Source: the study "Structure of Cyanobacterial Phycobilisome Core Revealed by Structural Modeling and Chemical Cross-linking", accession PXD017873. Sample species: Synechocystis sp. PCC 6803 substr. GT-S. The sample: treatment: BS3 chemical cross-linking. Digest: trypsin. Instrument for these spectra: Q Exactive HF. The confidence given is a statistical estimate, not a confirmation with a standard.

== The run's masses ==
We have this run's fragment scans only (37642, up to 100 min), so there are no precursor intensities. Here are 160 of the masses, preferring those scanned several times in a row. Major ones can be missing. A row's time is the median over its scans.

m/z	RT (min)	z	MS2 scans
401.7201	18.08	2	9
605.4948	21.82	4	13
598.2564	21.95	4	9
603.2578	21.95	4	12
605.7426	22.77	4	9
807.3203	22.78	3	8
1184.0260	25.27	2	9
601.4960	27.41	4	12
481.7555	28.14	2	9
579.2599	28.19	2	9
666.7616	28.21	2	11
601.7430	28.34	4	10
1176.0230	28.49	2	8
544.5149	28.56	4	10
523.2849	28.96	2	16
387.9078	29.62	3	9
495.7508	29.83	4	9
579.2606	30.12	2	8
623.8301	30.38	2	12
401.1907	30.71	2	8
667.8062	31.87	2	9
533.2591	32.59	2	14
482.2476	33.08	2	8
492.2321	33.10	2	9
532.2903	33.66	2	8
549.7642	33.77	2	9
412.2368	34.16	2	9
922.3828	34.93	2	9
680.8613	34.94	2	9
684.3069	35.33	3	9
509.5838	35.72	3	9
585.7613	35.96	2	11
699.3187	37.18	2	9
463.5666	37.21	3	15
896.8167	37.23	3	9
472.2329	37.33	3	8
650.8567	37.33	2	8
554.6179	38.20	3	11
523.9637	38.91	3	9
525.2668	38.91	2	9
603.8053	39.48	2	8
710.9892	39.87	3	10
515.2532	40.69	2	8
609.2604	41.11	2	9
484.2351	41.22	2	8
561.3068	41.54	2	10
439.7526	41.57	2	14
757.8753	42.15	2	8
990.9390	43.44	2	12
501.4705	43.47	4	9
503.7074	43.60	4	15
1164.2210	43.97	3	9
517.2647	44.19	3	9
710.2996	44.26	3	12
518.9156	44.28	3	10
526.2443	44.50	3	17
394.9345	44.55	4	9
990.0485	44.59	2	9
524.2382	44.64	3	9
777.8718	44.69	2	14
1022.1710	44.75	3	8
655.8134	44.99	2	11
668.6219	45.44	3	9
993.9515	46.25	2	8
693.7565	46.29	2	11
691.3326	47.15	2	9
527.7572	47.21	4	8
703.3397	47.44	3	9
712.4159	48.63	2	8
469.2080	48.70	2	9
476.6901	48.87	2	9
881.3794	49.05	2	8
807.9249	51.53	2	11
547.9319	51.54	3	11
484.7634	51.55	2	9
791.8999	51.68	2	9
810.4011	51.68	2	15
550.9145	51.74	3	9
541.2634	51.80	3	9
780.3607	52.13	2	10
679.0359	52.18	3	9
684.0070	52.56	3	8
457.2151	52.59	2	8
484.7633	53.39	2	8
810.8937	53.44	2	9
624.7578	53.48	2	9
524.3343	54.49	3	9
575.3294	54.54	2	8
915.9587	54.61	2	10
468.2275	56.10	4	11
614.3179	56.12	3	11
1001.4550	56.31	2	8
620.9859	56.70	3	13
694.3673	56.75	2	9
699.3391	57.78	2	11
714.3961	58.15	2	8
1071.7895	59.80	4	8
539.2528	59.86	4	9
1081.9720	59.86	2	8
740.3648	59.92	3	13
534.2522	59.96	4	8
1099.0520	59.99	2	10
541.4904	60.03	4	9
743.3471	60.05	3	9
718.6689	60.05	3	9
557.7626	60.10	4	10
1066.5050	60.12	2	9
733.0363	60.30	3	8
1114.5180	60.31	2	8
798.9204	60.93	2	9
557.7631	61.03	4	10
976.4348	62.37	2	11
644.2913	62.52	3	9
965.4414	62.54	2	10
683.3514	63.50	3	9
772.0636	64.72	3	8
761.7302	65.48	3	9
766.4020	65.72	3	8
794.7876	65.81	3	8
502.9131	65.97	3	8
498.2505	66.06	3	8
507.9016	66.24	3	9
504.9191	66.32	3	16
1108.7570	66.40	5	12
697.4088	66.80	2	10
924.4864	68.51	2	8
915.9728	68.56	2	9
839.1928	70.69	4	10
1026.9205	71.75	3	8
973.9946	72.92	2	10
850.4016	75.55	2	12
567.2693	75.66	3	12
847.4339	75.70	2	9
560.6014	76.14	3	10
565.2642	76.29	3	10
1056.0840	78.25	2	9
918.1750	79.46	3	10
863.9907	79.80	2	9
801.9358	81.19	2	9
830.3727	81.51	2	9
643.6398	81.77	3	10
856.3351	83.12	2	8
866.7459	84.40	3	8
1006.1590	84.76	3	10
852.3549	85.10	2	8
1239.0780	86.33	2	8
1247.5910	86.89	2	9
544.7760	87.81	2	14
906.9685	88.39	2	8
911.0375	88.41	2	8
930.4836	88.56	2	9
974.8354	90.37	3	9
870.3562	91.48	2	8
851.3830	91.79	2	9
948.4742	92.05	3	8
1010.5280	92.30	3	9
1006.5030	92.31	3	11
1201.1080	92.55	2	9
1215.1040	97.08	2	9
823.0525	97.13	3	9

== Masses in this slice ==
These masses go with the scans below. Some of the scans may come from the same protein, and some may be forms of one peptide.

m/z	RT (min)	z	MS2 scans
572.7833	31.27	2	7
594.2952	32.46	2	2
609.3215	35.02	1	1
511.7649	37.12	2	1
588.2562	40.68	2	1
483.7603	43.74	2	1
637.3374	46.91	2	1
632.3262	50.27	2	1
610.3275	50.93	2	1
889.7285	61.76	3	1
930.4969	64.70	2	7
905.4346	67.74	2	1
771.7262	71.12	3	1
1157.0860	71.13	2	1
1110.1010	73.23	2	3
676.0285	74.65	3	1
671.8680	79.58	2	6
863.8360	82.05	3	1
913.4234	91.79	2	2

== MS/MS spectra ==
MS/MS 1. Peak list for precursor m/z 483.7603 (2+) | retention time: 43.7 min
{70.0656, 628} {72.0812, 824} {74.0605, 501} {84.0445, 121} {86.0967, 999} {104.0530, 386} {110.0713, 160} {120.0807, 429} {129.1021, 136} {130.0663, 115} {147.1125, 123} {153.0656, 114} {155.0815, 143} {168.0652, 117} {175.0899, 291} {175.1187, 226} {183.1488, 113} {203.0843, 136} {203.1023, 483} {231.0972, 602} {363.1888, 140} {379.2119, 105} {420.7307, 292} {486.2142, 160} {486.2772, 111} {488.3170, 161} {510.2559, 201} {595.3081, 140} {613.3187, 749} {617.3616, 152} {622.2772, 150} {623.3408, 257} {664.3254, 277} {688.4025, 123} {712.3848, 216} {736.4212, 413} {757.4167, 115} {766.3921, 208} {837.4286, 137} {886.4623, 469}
Peptide: TEILFTDK
Estimated confidence: 99%
From: Putative diflavin flavoprotein A 3 (dfa3, P74373)
Fragment assignments:
{70.0656, 628}(?) {72.0812, 824}(?) {74.0605, 501}(a1) {84.0445, 121}(immonium E-H2O) {86.0967, 999}(immonium L/I) {104.0530, 386}(?) {110.0713, 160}(?) {120.0807, 429}(immonium F) {129.1021, 136}(y1-H2O) {130.0663, 115}(?) {147.1125, 123}(y1) {153.0656, 114}(?) {155.0815, 143}(?) {168.0652, 117}(?) {175.0899, 291}(?) {175.1187, 226}(?) {183.1488, 113}(?) {203.0843, 136}(?) {203.1023, 483}(a2) {231.0972, 602}(b2) {363.1888, 140}(y3) {379.2119, 105}(?) {420.7307, 292}(?) {486.2142, 160}(?) {486.2772, 111}(?) {488.3170, 161}(?) {510.2559, 201}(y4) {595.3081, 140}(?) {613.3187, 749}(?) {617.3616, 152}(?) {622.2772, 150}(?) {623.3408, 257}(y5) {664.3254, 277}(?) {688.4025, 123}(?) {712.3848, 216}(?) {736.4212, 413}(y6) {757.4167, 115}(?) {766.3921, 208}(?) {837.4286, 137}(?) {886.4623, 469}(?)

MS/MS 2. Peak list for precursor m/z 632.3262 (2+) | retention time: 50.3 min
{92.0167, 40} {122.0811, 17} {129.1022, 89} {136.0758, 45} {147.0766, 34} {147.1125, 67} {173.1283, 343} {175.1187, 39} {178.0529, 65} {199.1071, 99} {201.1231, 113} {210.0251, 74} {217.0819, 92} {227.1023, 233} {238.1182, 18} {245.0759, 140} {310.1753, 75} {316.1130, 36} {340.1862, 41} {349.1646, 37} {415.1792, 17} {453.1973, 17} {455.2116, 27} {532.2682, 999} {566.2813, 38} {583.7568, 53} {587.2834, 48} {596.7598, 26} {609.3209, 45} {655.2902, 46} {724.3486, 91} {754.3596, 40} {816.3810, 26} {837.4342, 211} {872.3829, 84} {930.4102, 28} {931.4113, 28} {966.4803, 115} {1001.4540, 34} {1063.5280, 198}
Peptide: SLPEIDEAVYK
Estimated confidence: 99%
From: Succinate dehydrogenase flavoprotein subunit (frdA, P73479)
Fragment assignments:
{92.0167, 40}(?) {122.0811, 17}(?) {129.1022, 89}(y1-H2O) {136.0758, 45}(immonium Y) {147.0766, 34}(?) {147.1125, 67}(y1) {173.1283, 343}(a2) {175.1187, 39}(?) {178.0529, 65}(?) {199.1071, 99}(internal PE-CO) {201.1231, 113}(b2) {210.0251, 74}(?) {217.0819, 92}(internal DE-CO) {227.1023, 233}(internal PE) {238.1182, 18}(?) {245.0759, 140}(internal DE) {310.1753, 75}(y2) {316.1130, 36}(internal DEA) {340.1862, 41}(internal LPE) {349.1646, 37}(?) {415.1792, 17}(internal DEAV) {453.1973, 17}(?) {455.2116, 27}(internal PEID) {532.2682, 999}(y9(2+)) {566.2813, 38}(?) {583.7568, 53}(?) {587.2834, 48}(?) {596.7598, 26}(?) {609.3209, 45}(y5) {655.2902, 46}(internal PEIDEA) {724.3486, 91}(y6) {754.3596, 40}(?) {816.3810, 26}(?) {837.4342, 211}(y7) {872.3829, 84}(?) {930.4102, 28}(?) {931.4113, 28}(?) {966.4803, 115}(y8) {1001.4540, 34}(?) {1063.5280, 198}(y9)

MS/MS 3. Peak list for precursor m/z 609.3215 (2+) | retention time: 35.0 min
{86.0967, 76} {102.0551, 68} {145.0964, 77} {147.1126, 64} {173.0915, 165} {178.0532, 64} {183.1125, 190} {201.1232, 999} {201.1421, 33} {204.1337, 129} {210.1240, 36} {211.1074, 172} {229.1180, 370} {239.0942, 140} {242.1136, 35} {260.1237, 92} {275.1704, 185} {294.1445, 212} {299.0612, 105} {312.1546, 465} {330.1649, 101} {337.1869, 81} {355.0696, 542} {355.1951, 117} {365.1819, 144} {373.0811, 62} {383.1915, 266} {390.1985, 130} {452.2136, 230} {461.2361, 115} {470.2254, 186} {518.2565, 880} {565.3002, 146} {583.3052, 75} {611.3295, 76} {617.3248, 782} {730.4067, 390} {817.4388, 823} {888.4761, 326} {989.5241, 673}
Peptide: EVTASLVGADAGK
Estimated confidence: 99%
From: Allophycocyanin beta chain (apcB, Q01952)
Fragment assignments:
{86.0967, 76}(immonium L/I) {102.0551, 68}(a1) {145.0964, 77}(internal TA-CO) {147.1126, 64}(y1) {173.0915, 165}(internal TA) {178.0532, 64}(?) {183.1125, 190}(?) {201.1232, 999}(a2) {201.1421, 33}(?) {204.1337, 129}(y2) {210.1240, 36}(?) {211.1074, 172}(b2-H2O) {229.1180, 370}(b2) {239.0942, 140}(?) {242.1136, 35}(internal TAS-H2O) {260.1237, 92}(internal TAS) {275.1704, 185}(y3) {294.1445, 212}(?) {299.0612, 105}(?) {312.1546, 465}(b3-H2O) {330.1649, 101}(b3) {337.1869, 81}(?) {355.0696, 542}(?) {355.1951, 117}(?) {365.1819, 144}(?) {373.0811, 62}(?) {383.1915, 266}(b4-H2O) {390.1985, 130}(y4) {452.2136, 230}(?) {461.2361, 115}(y5) {470.2254, 186}(b5-H2O) {518.2565, 880}(y6) {565.3002, 146}(?) {583.3052, 75}(b6-H2O) {611.3295, 76}(?) {617.3248, 782}(y7) {730.4067, 390}(y8) {817.4388, 823}(y9) {888.4761, 326}(y10) {989.5241, 673}(y11)

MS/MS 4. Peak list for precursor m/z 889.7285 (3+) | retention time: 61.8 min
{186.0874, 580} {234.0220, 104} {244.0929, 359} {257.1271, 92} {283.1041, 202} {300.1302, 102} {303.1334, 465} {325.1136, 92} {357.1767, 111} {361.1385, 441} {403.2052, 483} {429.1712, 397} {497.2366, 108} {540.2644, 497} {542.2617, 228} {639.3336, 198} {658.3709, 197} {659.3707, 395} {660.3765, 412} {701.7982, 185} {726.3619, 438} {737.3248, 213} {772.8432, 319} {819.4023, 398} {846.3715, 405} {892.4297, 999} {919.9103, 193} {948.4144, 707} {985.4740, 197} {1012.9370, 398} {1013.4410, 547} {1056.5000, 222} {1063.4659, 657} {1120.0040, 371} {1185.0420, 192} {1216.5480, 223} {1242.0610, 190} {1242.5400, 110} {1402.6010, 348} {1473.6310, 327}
Peptide: NANELTEGFFAAGEC(+57.02)AC(+57.02)VSVHGGNR
Estimated confidence: 99%
From: Succinate dehydrogenase flavoprotein subunit (frdA, P73479)
Fragment assignments:
{186.0874, 580}(b2) {234.0220, 104}(?) {244.0929, 359}(internal NE) {257.1271, 92}(?) {283.1041, 202}(b3-NH3) {300.1302, 102}(b3) {303.1334, 465}(?) {325.1136, 92}(?) {357.1767, 111}(internal NEL) {361.1385, 441}(?) {403.2052, 483}(y4) {429.1712, 397}(b4) {497.2366, 108}(?) {540.2644, 497}(y5) {542.2617, 228}(b5) {639.3336, 198}(y6) {658.3709, 197}(?) {659.3707, 395}(?) {660.3765, 412}(?) {701.7982, 185}(y13(2+)) {726.3619, 438}(y7) {737.3248, 213}(y14(2+)) {772.8432, 319}(y15(2+)) {819.4023, 398}(?) {846.3715, 405}(y16(2+)) {892.4297, 999}(?) {919.9103, 193}(y17(2+)) {948.4144, 707}(y18(2+)) {985.4740, 197}(y9) {1012.9370, 398}(y19(2+)) {1013.4410, 547}(y19(2+) iso1) {1056.5000, 222}(y10) {1063.4659, 657}(y20(2+)) {1120.0040, 371}(y21(2+)) {1185.0420, 192}(?) {1216.5480, 223}(y11) {1242.0610, 190}(?) {1242.5400, 110}(?) {1402.6010, 348}(y13) {1473.6310, 327}(y14)

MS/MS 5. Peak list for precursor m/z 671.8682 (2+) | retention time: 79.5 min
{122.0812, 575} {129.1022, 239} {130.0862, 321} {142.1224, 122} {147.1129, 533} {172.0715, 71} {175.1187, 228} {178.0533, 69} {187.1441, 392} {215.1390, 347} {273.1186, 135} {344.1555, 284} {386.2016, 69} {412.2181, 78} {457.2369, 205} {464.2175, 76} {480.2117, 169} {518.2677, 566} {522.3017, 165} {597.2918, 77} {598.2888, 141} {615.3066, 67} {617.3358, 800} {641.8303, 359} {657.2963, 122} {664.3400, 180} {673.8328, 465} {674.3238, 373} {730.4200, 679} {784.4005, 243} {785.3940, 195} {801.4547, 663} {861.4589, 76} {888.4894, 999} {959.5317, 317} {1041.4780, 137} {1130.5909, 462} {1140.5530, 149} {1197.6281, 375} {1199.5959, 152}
Peptide: no reliable match
A peptide near this m/z would explain some peaks: ITGNASAIVSNAAR (2+), giving y1 175.1187, b2 215.1390, b4 386.2016, b5 457.2369, y5 518.2677, b7 615.3066, y6 617.3358, y7 730.4200, y8 801.4547, y9 888.4894, y10 959.5317, y12 1130.5909

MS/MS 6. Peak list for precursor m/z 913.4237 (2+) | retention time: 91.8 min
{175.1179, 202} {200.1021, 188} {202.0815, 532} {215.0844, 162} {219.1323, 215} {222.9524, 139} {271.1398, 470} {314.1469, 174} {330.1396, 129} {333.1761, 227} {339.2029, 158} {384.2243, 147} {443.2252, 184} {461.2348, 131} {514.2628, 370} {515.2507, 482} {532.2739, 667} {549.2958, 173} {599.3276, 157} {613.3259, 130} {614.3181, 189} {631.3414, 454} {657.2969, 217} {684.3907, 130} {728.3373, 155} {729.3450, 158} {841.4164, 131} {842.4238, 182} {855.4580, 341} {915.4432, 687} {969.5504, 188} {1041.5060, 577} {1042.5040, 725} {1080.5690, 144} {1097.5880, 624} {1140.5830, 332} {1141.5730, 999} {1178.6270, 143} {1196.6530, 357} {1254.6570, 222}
Peptide: not identified
A peptide near this m/z would explain some peaks: QAAITQELLEVVAGANSL (2+), giving b2 200.1021, y2 219.1323, b3 271.1398, y3 333.1761, b4 384.2243, y5 461.2348, y6 532.2739, b6 613.3259, y7 631.3414, b8 855.4580, b10 1097.5880, b11 1196.6530

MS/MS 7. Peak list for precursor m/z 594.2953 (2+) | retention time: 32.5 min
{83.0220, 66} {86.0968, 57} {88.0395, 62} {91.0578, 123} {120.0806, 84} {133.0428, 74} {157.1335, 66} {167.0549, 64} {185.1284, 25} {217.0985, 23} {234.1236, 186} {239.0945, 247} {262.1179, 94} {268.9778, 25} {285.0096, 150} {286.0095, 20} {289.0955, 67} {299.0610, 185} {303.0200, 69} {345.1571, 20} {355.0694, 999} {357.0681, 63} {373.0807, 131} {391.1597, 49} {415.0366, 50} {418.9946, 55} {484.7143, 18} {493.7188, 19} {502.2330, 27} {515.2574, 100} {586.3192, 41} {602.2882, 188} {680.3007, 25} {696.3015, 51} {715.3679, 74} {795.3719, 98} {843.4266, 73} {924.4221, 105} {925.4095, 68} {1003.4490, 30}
Peptide: ALC(+57.02)QLSPENR
Estimated confidence: 99%
From: Small ribosomal subunit protein uS9 (rpsI, P73293)
Fragment assignments:
{83.0220, 66}(?) {86.0968, 57}(immonium L/I) {88.0395, 62}(?) {91.0578, 123}(?) {120.0806, 84}(?) {133.0428, 74}(immonium C(cam)) {157.1335, 66}(a2) {167.0549, 64}(?) {185.1284, 25}(b2) {217.0985, 23}(?) {234.1236, 186}(?) {239.0945, 247}(?) {262.1179, 94}(?) {268.9778, 25}(?) {285.0096, 150}(?) {286.0095, 20}(?) {289.0955, 67}(?) {299.0610, 185}(?) {303.0200, 69}(?) {345.1571, 20}(b3) {355.0694, 999}(?) {357.0681, 63}(?) {373.0807, 131}(?) {391.1597, 49}(?) {415.0366, 50}(?) {418.9946, 55}(?) {484.7143, 18}(?) {493.7188, 19}(y8-NH3(2+)) {502.2330, 27}(y8(2+)) {515.2574, 100}(y4) {586.3192, 41}(?) {602.2882, 188}(y5) {680.3007, 25}(?) {696.3015, 51}(?) {715.3679, 74}(y6) {795.3719, 98}(?) {843.4266, 73}(y7) {924.4221, 105}(?) {925.4095, 68}(?) {1003.4490, 30}(y8)

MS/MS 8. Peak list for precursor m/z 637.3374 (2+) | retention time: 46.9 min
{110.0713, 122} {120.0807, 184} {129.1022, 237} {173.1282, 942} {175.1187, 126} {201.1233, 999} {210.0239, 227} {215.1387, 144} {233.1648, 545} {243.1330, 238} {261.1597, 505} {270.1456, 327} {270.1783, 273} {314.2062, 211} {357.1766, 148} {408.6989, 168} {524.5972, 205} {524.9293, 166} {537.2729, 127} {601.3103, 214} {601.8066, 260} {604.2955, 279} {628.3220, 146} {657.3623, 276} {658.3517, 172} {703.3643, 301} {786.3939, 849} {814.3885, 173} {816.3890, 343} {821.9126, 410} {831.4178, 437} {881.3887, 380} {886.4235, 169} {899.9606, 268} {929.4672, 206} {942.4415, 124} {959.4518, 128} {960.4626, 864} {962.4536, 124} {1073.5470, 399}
Peptide: SLIEQVQEAEK
Estimated confidence: 99%
From: Fumarate reductase iron-sulfur subunit (sdhB, P73723)
Fragment assignments:
{110.0713, 122}(?) {120.0807, 184}(?) {129.1022, 237}(y1-H2O) {173.1282, 942}(a2) {175.1187, 126}(?) {201.1233, 999}(b2) {210.0239, 227}(?) {215.1387, 144}(internal IE-CO) {233.1648, 545}(?) {243.1330, 238}(internal IE) {261.1597, 505}(?) {270.1456, 327}(?) {270.1783, 273}(?) {314.2062, 211}(b3) {357.1766, 148}(internal EQV) {408.6989, 168}(?) {524.5972, 205}(?) {524.9293, 166}(?) {537.2729, 127}(y9(2+)) {601.3103, 214}(?) {601.8066, 260}(?) {604.2955, 279}(y5) {628.3220, 146}(precursor-H2O(2+)) {657.3623, 276}(?) {658.3517, 172}(?) {703.3643, 301}(y6) {786.3939, 849}(?) {814.3885, 173}(y7-NH3) {816.3890, 343}(?) {821.9126, 410}(?) {831.4178, 437}(y7) {881.3887, 380}(?) {886.4235, 169}(?) {899.9606, 268}(?) {929.4672, 206}(?) {942.4415, 124}(y8-H2O) {959.4518, 128}(?) {960.4626, 864}(y8) {962.4536, 124}(?) {1073.5470, 399}(y9)

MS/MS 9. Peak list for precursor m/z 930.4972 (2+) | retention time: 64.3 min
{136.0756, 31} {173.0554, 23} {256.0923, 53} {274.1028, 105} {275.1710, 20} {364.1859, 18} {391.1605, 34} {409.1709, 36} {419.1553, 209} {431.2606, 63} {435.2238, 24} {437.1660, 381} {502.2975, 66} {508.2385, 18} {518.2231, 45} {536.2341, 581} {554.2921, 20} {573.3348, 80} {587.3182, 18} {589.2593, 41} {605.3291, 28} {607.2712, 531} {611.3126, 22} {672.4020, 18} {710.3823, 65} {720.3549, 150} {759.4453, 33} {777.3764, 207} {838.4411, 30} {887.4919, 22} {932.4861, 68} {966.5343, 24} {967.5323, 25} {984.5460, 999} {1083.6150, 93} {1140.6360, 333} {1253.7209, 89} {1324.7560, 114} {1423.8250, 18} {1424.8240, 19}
Peptide: no peptide assigned

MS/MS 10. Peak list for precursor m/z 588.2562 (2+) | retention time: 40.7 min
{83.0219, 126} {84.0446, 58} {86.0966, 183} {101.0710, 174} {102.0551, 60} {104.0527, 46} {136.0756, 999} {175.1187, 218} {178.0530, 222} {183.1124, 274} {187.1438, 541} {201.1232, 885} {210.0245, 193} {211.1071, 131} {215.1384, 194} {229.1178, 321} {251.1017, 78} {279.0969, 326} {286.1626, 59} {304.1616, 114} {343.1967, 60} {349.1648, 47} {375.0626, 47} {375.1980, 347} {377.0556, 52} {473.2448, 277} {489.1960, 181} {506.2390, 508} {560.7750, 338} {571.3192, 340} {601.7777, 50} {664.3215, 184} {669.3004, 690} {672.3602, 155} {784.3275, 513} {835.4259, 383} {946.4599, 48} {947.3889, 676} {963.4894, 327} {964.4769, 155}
Peptide: EVYDYMAER
Estimated confidence: 99%
From: Slr1470 protein (slr1470, P74154)
Fragment assignments:
{83.0219, 126}(?) {84.0446, 58}(immonium E-H2O) {86.0966, 183}(?) {101.0710, 174}(?) {102.0551, 60}(a1) {104.0527, 46}(immonium M) {136.0756, 999}(immonium Y) {175.1187, 218}(y1) {178.0530, 222}(?) {183.1124, 274}(?) {187.1438, 541}(?) {201.1232, 885}(a2) {210.0245, 193}(?) {211.1071, 131}(b2-H2O) {215.1384, 194}(?) {229.1178, 321}(b2) {251.1017, 78}(internal YD-CO) {279.0969, 326}(internal YD) {286.1626, 59}(?) {304.1616, 114}(y2) {343.1967, 60}(?) {349.1648, 47}(?) {375.0626, 47}(?) {375.1980, 347}(y3) {377.0556, 52}(?) {473.2448, 277}(?) {489.1960, 181}(b4-H2O) {506.2390, 508}(y4) {560.7750, 338}(?) {571.3192, 340}(?) {601.7777, 50}(?) {664.3215, 184}(?) {669.3004, 690}(y5) {672.3602, 155}(?) {784.3275, 513}(y6) {835.4259, 383}(?) {946.4599, 48}(?) {947.3889, 676}(y7) {963.4894, 327}(?) {964.4769, 155}(?)

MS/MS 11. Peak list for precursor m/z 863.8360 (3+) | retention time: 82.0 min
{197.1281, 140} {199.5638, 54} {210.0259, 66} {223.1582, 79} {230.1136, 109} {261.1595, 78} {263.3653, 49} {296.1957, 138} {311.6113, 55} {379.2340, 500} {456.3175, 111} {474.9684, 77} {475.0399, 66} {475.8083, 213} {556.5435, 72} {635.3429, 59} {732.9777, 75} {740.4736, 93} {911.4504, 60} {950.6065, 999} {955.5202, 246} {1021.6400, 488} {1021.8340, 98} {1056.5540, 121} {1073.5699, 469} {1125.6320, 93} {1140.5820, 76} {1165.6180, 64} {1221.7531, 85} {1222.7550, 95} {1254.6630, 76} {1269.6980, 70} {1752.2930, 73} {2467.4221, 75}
Peptide: LFTQVNEAGIPVVTVAPLGNLPVIK
Estimated confidence: 90%
From: Fumarate reductase iron-sulfur subunit (sdhB, P73723)
Fragment assignments:
{197.1281, 140}(internal PV) {199.5638, 54}(?) {210.0259, 66}(?) {223.1582, 79}(?) {230.1136, 109}(internal TQ) {261.1595, 78}(b2) {263.3653, 49}(?) {296.1957, 138}(internal PVV) {311.6113, 55}(?) {379.2340, 500}(?) {456.3175, 111}(y4) {474.9684, 77}(?) {475.0399, 66}(?) {475.8083, 213}(y9(2+)) {556.5435, 72}(?) {635.3429, 59}(?) {732.9777, 75}(?) {740.4736, 93}(y7) {911.4504, 60}(?) {950.6065, 999}(y9) {955.5202, 246}(?) {1021.6400, 488}(y10) {1021.8340, 98}(?) {1056.5540, 121}(b10-NH3) {1073.5699, 469}(b10) {1125.6320, 93}(?) {1140.5820, 76}(?) {1165.6180, 64}(?) {1221.7531, 85}(y12) {1222.7550, 95}(y12 iso1) {1254.6630, 76}(?) {1269.6980, 70}(b12) {1752.2930, 73}(?) {2467.4221, 75}(?)

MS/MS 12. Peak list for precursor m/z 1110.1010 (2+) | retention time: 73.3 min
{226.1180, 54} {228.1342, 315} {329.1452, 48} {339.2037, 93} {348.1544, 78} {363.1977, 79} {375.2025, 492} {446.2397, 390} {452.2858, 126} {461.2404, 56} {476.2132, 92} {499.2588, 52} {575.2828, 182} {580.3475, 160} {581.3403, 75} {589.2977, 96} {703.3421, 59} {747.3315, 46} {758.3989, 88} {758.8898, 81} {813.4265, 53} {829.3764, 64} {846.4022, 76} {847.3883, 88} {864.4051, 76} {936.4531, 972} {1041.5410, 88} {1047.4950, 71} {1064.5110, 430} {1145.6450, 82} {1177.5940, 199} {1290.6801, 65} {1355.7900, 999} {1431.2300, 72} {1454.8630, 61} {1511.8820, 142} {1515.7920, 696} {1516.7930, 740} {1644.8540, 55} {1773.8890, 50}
Peptide: ETYNSLGVPISSTVQAIQAIK
Estimated confidence: 60%
From: Allophycocyanin beta chain (apcB, Q01952), if the peptide is right
Fragment assignments:
{226.1180, 54}(?) {228.1342, 315}(?) {329.1452, 48}(?) {339.2037, 93}(?) {348.1544, 78}(?) {363.1977, 79}(?) {375.2025, 492}(?) {446.2397, 390}(?) {452.2858, 126}(?) {461.2404, 56}(?) {476.2132, 92}(?) {499.2588, 52}(?) {575.2828, 182}(?) {580.3475, 160}(?) {581.3403, 75}(?) {589.2977, 96}(?) {703.3421, 59}(?) {747.3315, 46}(b7-H2O) {758.3989, 88}(?) {758.8898, 81}(?) {813.4265, 53}(?) {829.3764, 64}(?) {846.4022, 76}(b8-H2O) {847.3883, 88}(b8-NH3) {864.4051, 76}(b8) {936.4531, 972}(?) {1041.5410, 88}(?) {1047.4950, 71}(?) {1064.5110, 430}(?) {1145.6450, 82}(y11) {1177.5940, 199}(?) {1290.6801, 65}(?) {1355.7900, 999}(y13) {1431.2300, 72}(?) {1454.8630, 61}(y14) {1511.8820, 142}(y15) {1515.7920, 696}(?) {1516.7930, 740}(?) {1644.8540, 55}(?) {1773.8890, 50}(?)

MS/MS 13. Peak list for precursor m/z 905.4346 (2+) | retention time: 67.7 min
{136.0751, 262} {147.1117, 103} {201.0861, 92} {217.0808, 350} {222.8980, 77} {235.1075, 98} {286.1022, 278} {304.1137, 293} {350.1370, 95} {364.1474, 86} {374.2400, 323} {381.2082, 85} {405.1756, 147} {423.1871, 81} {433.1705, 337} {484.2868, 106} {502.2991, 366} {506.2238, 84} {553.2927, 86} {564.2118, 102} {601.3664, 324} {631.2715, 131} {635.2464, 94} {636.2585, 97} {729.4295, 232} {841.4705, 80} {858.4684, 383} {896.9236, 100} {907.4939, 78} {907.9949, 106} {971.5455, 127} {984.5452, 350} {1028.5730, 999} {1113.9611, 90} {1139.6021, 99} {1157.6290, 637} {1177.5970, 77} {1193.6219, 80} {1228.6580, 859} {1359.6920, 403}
Peptide: SESFMAEGLEQVQNLK
Estimated confidence: 99%
From: Succinate dehydrogenase flavoprotein subunit (frdA, P73479)
Fragment assignments:
{136.0751, 262}(?) {147.1117, 103}(y1) {201.0861, 92}(internal AE) {217.0808, 350}(b2) {222.8980, 77}(?) {235.1075, 98}(internal SF) {286.1022, 278}(b3-H2O) {304.1137, 293}(b3) {350.1370, 95}(?) {364.1474, 86}(internal ESF) {374.2400, 323}(y3) {381.2082, 85}(?) {405.1756, 147}(?) {423.1871, 81}(?) {433.1705, 337}(b4-H2O) {484.2868, 106}(y4-H2O) {502.2991, 366}(y4) {506.2238, 84}(?) {553.2927, 86}(?) {564.2118, 102}(b5-H2O) {601.3664, 324}(y5) {631.2715, 131}(?) {635.2464, 94}(b6-H2O) {636.2585, 97}(?) {729.4295, 232}(y6) {841.4705, 80}(?) {858.4684, 383}(y7) {896.9236, 100}(precursor-NH3(2+)) {907.4939, 78}(?) {907.9949, 106}(?) {971.5455, 127}(y8) {984.5452, 350}(?) {1028.5730, 999}(y9) {1113.9611, 90}(?) {1139.6021, 99}(y10-H2O) {1157.6290, 637}(y10) {1177.5970, 77}(?) {1193.6219, 80}(?) {1228.6580, 859}(y11) {1359.6920, 403}(y12)

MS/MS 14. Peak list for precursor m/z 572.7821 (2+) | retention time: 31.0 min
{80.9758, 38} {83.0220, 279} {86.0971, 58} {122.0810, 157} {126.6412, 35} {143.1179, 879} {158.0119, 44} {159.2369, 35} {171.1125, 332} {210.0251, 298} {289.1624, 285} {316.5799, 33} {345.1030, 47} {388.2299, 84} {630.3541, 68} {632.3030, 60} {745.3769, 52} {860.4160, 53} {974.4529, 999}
Peptide: AVGGDDELVGGR
Estimated confidence: 99%
From: S-layer protein (sll1951, P73817)
Fragment assignments:
{80.9758, 38}(?) {83.0220, 279}(?) {86.0971, 58}(immonium L/I) {122.0810, 157}(?) {126.6412, 35}(?) {143.1179, 879}(a2) {158.0119, 44}(?) {159.2369, 35}(?) {171.1125, 332}(b2) {210.0251, 298}(?) {289.1624, 285}(y3) {316.5799, 33}(?) {345.1030, 47}(internal GGDD) {388.2299, 84}(y4) {630.3541, 68}(y6) {632.3030, 60}(?) {745.3769, 52}(y7) {860.4160, 53}(y8) {974.4529, 999}(y10)

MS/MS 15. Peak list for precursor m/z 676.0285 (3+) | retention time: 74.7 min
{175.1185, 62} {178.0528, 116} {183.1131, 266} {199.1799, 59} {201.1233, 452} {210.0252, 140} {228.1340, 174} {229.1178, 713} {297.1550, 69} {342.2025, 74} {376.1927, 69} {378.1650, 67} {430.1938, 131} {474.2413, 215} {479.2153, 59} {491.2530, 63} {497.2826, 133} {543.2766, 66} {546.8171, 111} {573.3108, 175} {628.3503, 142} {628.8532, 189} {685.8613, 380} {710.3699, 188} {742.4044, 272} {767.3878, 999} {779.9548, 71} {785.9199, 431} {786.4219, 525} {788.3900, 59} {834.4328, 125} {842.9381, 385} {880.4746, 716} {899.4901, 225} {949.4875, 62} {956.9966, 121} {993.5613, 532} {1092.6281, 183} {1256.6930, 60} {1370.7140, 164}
Peptide: LDLNSLDYVILGHVNANR
Estimated confidence: 99%
From: Putative diflavin flavoprotein A 3 (dfa3, P74373)
Fragment assignments:
{175.1185, 62}(y1) {178.0528, 116}(?) {183.1131, 266}(?) {199.1799, 59}(?) {201.1233, 452}(a2) {210.0252, 140}(?) {228.1340, 174}(internal LN) {229.1178, 713}(b2) {297.1550, 69}(?) {342.2025, 74}(b3) {376.1927, 69}(?) {378.1650, 67}(internal DYV) {430.1938, 131}(internal DLNS) {474.2413, 215}(y4) {479.2153, 59}(internal SLDY) {491.2530, 63}(internal LDYV) {497.2826, 133}(y9(2+)) {543.2766, 66}(b5) {546.8171, 111}(y10(2+)) {573.3108, 175}(y5) {628.3503, 142}(y11(2+)) {628.8532, 189}(y11(2+) iso1) {685.8613, 380}(y12(2+)) {710.3699, 188}(y6) {742.4044, 272}(y13(2+)) {767.3878, 999}(y7) {779.9548, 71}(?) {785.9199, 431}(y14(2+)) {786.4219, 525}(y14(2+) iso1) {788.3900, 59}(?) {834.4328, 125}(y15-NH3(2+)) {842.9381, 385}(y15(2+)) {880.4746, 716}(y8) {899.4901, 225}(y16(2+)) {949.4875, 62}(?) {956.9966, 121}(y17(2+)) {993.5613, 532}(y9) {1092.6281, 183}(y10) {1256.6930, 60}(?) {1370.7140, 164}(y12)

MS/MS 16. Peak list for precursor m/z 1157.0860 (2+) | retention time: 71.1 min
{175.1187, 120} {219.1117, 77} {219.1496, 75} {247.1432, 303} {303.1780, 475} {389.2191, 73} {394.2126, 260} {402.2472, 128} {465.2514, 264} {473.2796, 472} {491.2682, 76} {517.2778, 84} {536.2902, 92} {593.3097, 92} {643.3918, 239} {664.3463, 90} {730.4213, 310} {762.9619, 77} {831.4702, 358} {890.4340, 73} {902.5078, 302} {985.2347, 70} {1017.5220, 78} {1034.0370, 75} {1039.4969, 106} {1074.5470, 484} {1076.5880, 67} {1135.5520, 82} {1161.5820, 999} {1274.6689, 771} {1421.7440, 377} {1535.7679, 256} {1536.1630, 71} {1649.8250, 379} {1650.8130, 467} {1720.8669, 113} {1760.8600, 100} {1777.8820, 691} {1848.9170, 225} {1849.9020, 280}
Peptide: FVFAAGANNFLSGDATSGLAVQR
Estimated confidence: 99%
From: S-layer protein (sll1951, P73817)
Fragment assignments:
{175.1187, 120}(y1) {219.1117, 77}(internal FA) {219.1496, 75}(a2) {247.1432, 303}(b2) {303.1780, 475}(y2) {389.2191, 73}(internal VFAA) {394.2126, 260}(b3) {402.2472, 128}(y3) {465.2514, 264}(b4) {473.2796, 472}(y4) {491.2682, 76}(?) {517.2778, 84}(?) {536.2902, 92}(b5) {593.3097, 92}(b6) {643.3918, 239}(y6) {664.3463, 90}(b7) {730.4213, 310}(y7) {762.9619, 77}(?) {831.4702, 358}(y8) {890.4340, 73}(?) {902.5078, 302}(y9) {985.2347, 70}(?) {1017.5220, 78}(y10) {1034.0370, 75}(?) {1039.4969, 106}(b10) {1074.5470, 484}(y11) {1076.5880, 67}(?) {1135.5520, 82}(b11-NH3) {1161.5820, 999}(y12) {1274.6689, 771}(y13) {1421.7440, 377}(y14) {1535.7679, 256}(y15) {1536.1630, 71}(?) {1649.8250, 379}(y16) {1650.8130, 467}(?) {1720.8669, 113}(y17) {1760.8600, 100}(y18-NH3) {1777.8820, 691}(y18) {1848.9170, 225}(y19) {1849.9020, 280}(?)

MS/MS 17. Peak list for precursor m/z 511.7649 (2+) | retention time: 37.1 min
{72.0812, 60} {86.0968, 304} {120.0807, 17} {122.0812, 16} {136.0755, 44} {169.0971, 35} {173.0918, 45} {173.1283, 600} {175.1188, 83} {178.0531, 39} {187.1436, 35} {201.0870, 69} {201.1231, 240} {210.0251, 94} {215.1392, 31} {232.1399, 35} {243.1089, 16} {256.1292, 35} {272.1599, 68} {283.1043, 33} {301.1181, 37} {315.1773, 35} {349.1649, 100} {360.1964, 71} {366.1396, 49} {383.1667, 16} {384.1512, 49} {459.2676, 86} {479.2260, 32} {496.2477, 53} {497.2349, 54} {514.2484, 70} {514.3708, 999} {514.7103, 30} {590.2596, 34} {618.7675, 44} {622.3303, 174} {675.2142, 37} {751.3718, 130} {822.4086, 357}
Peptide: SIAEYVQGR
Estimated confidence: 99%
From: Succinate dehydrogenase flavoprotein subunit (frdA, P73479)
Fragment assignments:
{72.0812, 60}(immonium V) {86.0968, 304}(immonium L/I) {120.0807, 17}(?) {122.0812, 16}(?) {136.0755, 44}(immonium Y) {169.0971, 35}(?) {173.0918, 45}(internal AE-CO) {173.1283, 600}(a2) {175.1188, 83}(y1) {178.0531, 39}(?) {187.1436, 35}(?) {201.0870, 69}(internal AE) {201.1231, 240}(b2) {210.0251, 94}(?) {215.1392, 31}(?) {232.1399, 35}(y2) {243.1089, 16}(?) {256.1292, 35}(?) {272.1599, 68}(b3) {283.1043, 33}(?) {301.1181, 37}(?) {315.1773, 35}(?) {349.1649, 100}(?) {360.1964, 71}(y3) {366.1396, 49}(?) {383.1667, 16}(?) {384.1512, 49}(?) {459.2676, 86}(y4) {479.2260, 32}(?) {496.2477, 53}(?) {497.2349, 54}(?) {514.2484, 70}(?) {514.3708, 999}(?) {514.7103, 30}(?) {590.2596, 34}(?) {618.7675, 44}(?) {622.3303, 174}(y5) {675.2142, 37}(?) {751.3718, 130}(y6) {822.4086, 357}(y7)

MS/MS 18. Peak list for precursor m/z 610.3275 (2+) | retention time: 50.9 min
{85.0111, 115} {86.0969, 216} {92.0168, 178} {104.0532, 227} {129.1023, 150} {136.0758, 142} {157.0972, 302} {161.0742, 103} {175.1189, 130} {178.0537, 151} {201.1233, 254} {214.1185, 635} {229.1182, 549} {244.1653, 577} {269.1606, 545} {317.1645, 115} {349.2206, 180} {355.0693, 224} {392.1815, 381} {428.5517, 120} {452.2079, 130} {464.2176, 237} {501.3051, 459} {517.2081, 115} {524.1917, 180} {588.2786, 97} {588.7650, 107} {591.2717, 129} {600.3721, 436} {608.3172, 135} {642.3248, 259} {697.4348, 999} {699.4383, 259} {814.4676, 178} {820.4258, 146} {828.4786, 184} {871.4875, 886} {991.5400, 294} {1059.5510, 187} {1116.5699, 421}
Peptide: VEYMPVVINR
Estimated confidence: 99%
From: Succinate dehydrogenase flavoprotein subunit (frdA, P73479)
Fragment assignments:
{85.0111, 115}(?) {86.0969, 216}(immonium L/I) {92.0168, 178}(?) {104.0532, 227}(immonium M) {129.1023, 150}(?) {136.0758, 142}(immonium Y) {157.0972, 302}(?) {161.0742, 103}(?) {175.1189, 130}(y1) {178.0537, 151}(?) {201.1233, 254}(a2) {214.1185, 635}(?) {229.1182, 549}(b2) {244.1653, 577}(?) {269.1606, 545}(?) {317.1645, 115}(?) {349.2206, 180}(y6(2+)) {355.0693, 224}(?) {392.1815, 381}(b3) {428.5517, 120}(?) {452.2079, 130}(?) {464.2176, 237}(?) {501.3051, 459}(?) {517.2081, 115}(?) {524.1917, 180}(?) {588.2786, 97}(?) {588.7650, 107}(?) {591.2717, 129}(?) {600.3721, 436}(?) {608.3172, 135}(?) {642.3248, 259}(?) {697.4348, 999}(y6) {699.4383, 259}(?) {814.4676, 178}(?) {820.4258, 146}(?) {828.4786, 184}(y7) {871.4875, 886}(?) {991.5400, 294}(y8) {1059.5510, 187}(?) {1116.5699, 421}(?)

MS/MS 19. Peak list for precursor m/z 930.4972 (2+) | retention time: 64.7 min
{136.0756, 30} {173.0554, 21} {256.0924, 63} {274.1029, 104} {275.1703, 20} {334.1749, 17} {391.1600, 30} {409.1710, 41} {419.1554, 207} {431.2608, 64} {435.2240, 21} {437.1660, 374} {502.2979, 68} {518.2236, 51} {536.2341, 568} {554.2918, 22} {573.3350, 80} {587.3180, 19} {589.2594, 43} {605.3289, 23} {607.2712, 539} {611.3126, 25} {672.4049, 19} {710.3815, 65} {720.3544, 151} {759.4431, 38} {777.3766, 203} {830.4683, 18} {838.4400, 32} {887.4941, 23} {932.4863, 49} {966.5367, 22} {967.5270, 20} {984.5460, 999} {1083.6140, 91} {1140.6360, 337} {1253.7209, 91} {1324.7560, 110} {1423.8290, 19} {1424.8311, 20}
Peptide: no peptide assigned

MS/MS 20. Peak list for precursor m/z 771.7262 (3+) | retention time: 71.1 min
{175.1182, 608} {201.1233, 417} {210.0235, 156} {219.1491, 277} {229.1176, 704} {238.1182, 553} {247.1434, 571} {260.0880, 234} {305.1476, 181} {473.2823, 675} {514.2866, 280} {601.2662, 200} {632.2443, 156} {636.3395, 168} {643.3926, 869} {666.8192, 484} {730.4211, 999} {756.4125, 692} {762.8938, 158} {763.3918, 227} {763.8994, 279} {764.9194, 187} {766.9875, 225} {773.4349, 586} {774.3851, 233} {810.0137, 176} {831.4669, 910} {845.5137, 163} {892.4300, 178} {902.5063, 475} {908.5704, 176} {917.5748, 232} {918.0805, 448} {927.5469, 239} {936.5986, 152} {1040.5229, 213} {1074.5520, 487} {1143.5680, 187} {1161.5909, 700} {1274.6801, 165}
Same neutral mass as scan 16, in a different charge state and at about the same time. The peaks in common include scan 16's y4, y6, y7, y8, y9, y11, y12 and y13.
Peptide: FVFAAGANNFLSGDATSGLAVQR
Estimated confidence: 99%
From: S-layer protein (sll1951, P73817)
Fragment assignments:
{175.1182, 608}(y1) {201.1233, 417}(internal LS) {210.0235, 156}(?) {219.1491, 277}(a2) {229.1176, 704}(?) {238.1182, 553}(?) {247.1434, 571}(b2) {260.0880, 234}(internal SGD) {305.1476, 181}(?) {473.2823, 675}(y4) {514.2866, 280}(?) {601.2662, 200}(?) {632.2443, 156}(?) {636.3395, 168}(?) {643.3926, 869}(y6) {666.8192, 484}(?) {730.4211, 999}(y7) {756.4125, 692}(?) {762.8938, 158}(?) {763.3918, 227}(?) {763.8994, 279}(?) {764.9194, 187}(?) {766.9875, 225}(?) {773.4349, 586}(?) {774.3851, 233}(?) {810.0137, 176}(?) {831.4669, 910}(y8) {845.5137, 163}(?) {892.4300, 178}(b9) {902.5063, 475}(y9) {908.5704, 176}(?) {917.5748, 232}(?) {918.0805, 448}(?) {927.5469, 239}(?) {936.5986, 152}(?) {1040.5229, 213}(?) {1074.5520, 487}(y11) {1143.5680, 187}(y12-H2O) {1161.5909, 700}(y12) {1274.6801, 165}(y13)

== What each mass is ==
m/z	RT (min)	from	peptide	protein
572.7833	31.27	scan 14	AVGGDDELVGGR	sll1951
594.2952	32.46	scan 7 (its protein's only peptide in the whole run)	ALC(+57.02)QLSPENR	rpsI (rests on one peptide)
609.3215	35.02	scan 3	EVTASLVGADAGK	apcB
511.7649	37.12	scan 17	SIAEYVQGR	frdA
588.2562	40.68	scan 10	EVYDYMAER	Slr1470 protein (P74154)
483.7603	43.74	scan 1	TEILFTDK	dfa3
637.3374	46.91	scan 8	SLIEQVQEAEK	sdhB
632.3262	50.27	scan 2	SLPEIDEAVYK	frdA
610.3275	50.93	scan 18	VEYMPVVINR	frdA
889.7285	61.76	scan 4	NANELTEGFFAAGEC(+57.02)AC(+57.02)VSVHGGNR	frdA
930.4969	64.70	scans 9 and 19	unassigned	-
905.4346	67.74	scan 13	SESFMAEGLEQVQNLK	frdA
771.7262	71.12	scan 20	FVFAAGANNFLSGDATSGLAVQR	sll1951
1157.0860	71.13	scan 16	FVFAAGANNFLSGDATSGLAVQR	sll1951
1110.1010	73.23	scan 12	ETYNSLGVPISSTVQAIQAIK (uncertain)	apcB, if the peptide is right
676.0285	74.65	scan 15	LDLNSLDYVILGHVNANR	dfa3
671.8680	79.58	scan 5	unassigned	-
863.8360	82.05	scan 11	LFTQVNEAGIPVVTVAPLGNLPVIK	sdhB
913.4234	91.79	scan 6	unassigned	-

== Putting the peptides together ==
- Scans 1 and 15: 2 peptides of Putative diflavin flavoprotein A 3 (dfa3, P74373). These scans cover residues 96-113 and 190-197 of its 597 residues.
- Scans 2, 4, 13, 17 and 18: 5 peptides of Succinate dehydrogenase flavoprotein subunit (frdA, P73479). These scans cover residues 365-389, 408-427, 466-481 and 558-567 of its 575 residues.
- Scans 8 and 11: 2 peptides of Fumarate reductase iron-sulfur subunit (sdhB, P73723). These scans cover residues 82-106 and 317-327 of its 331 residues.
- Scans 14, 16 and 20: 2 peptides of S-layer protein (sll1951, P73817). These scans cover residues 1532-1543 and 1606-1628 of its 1741 residues.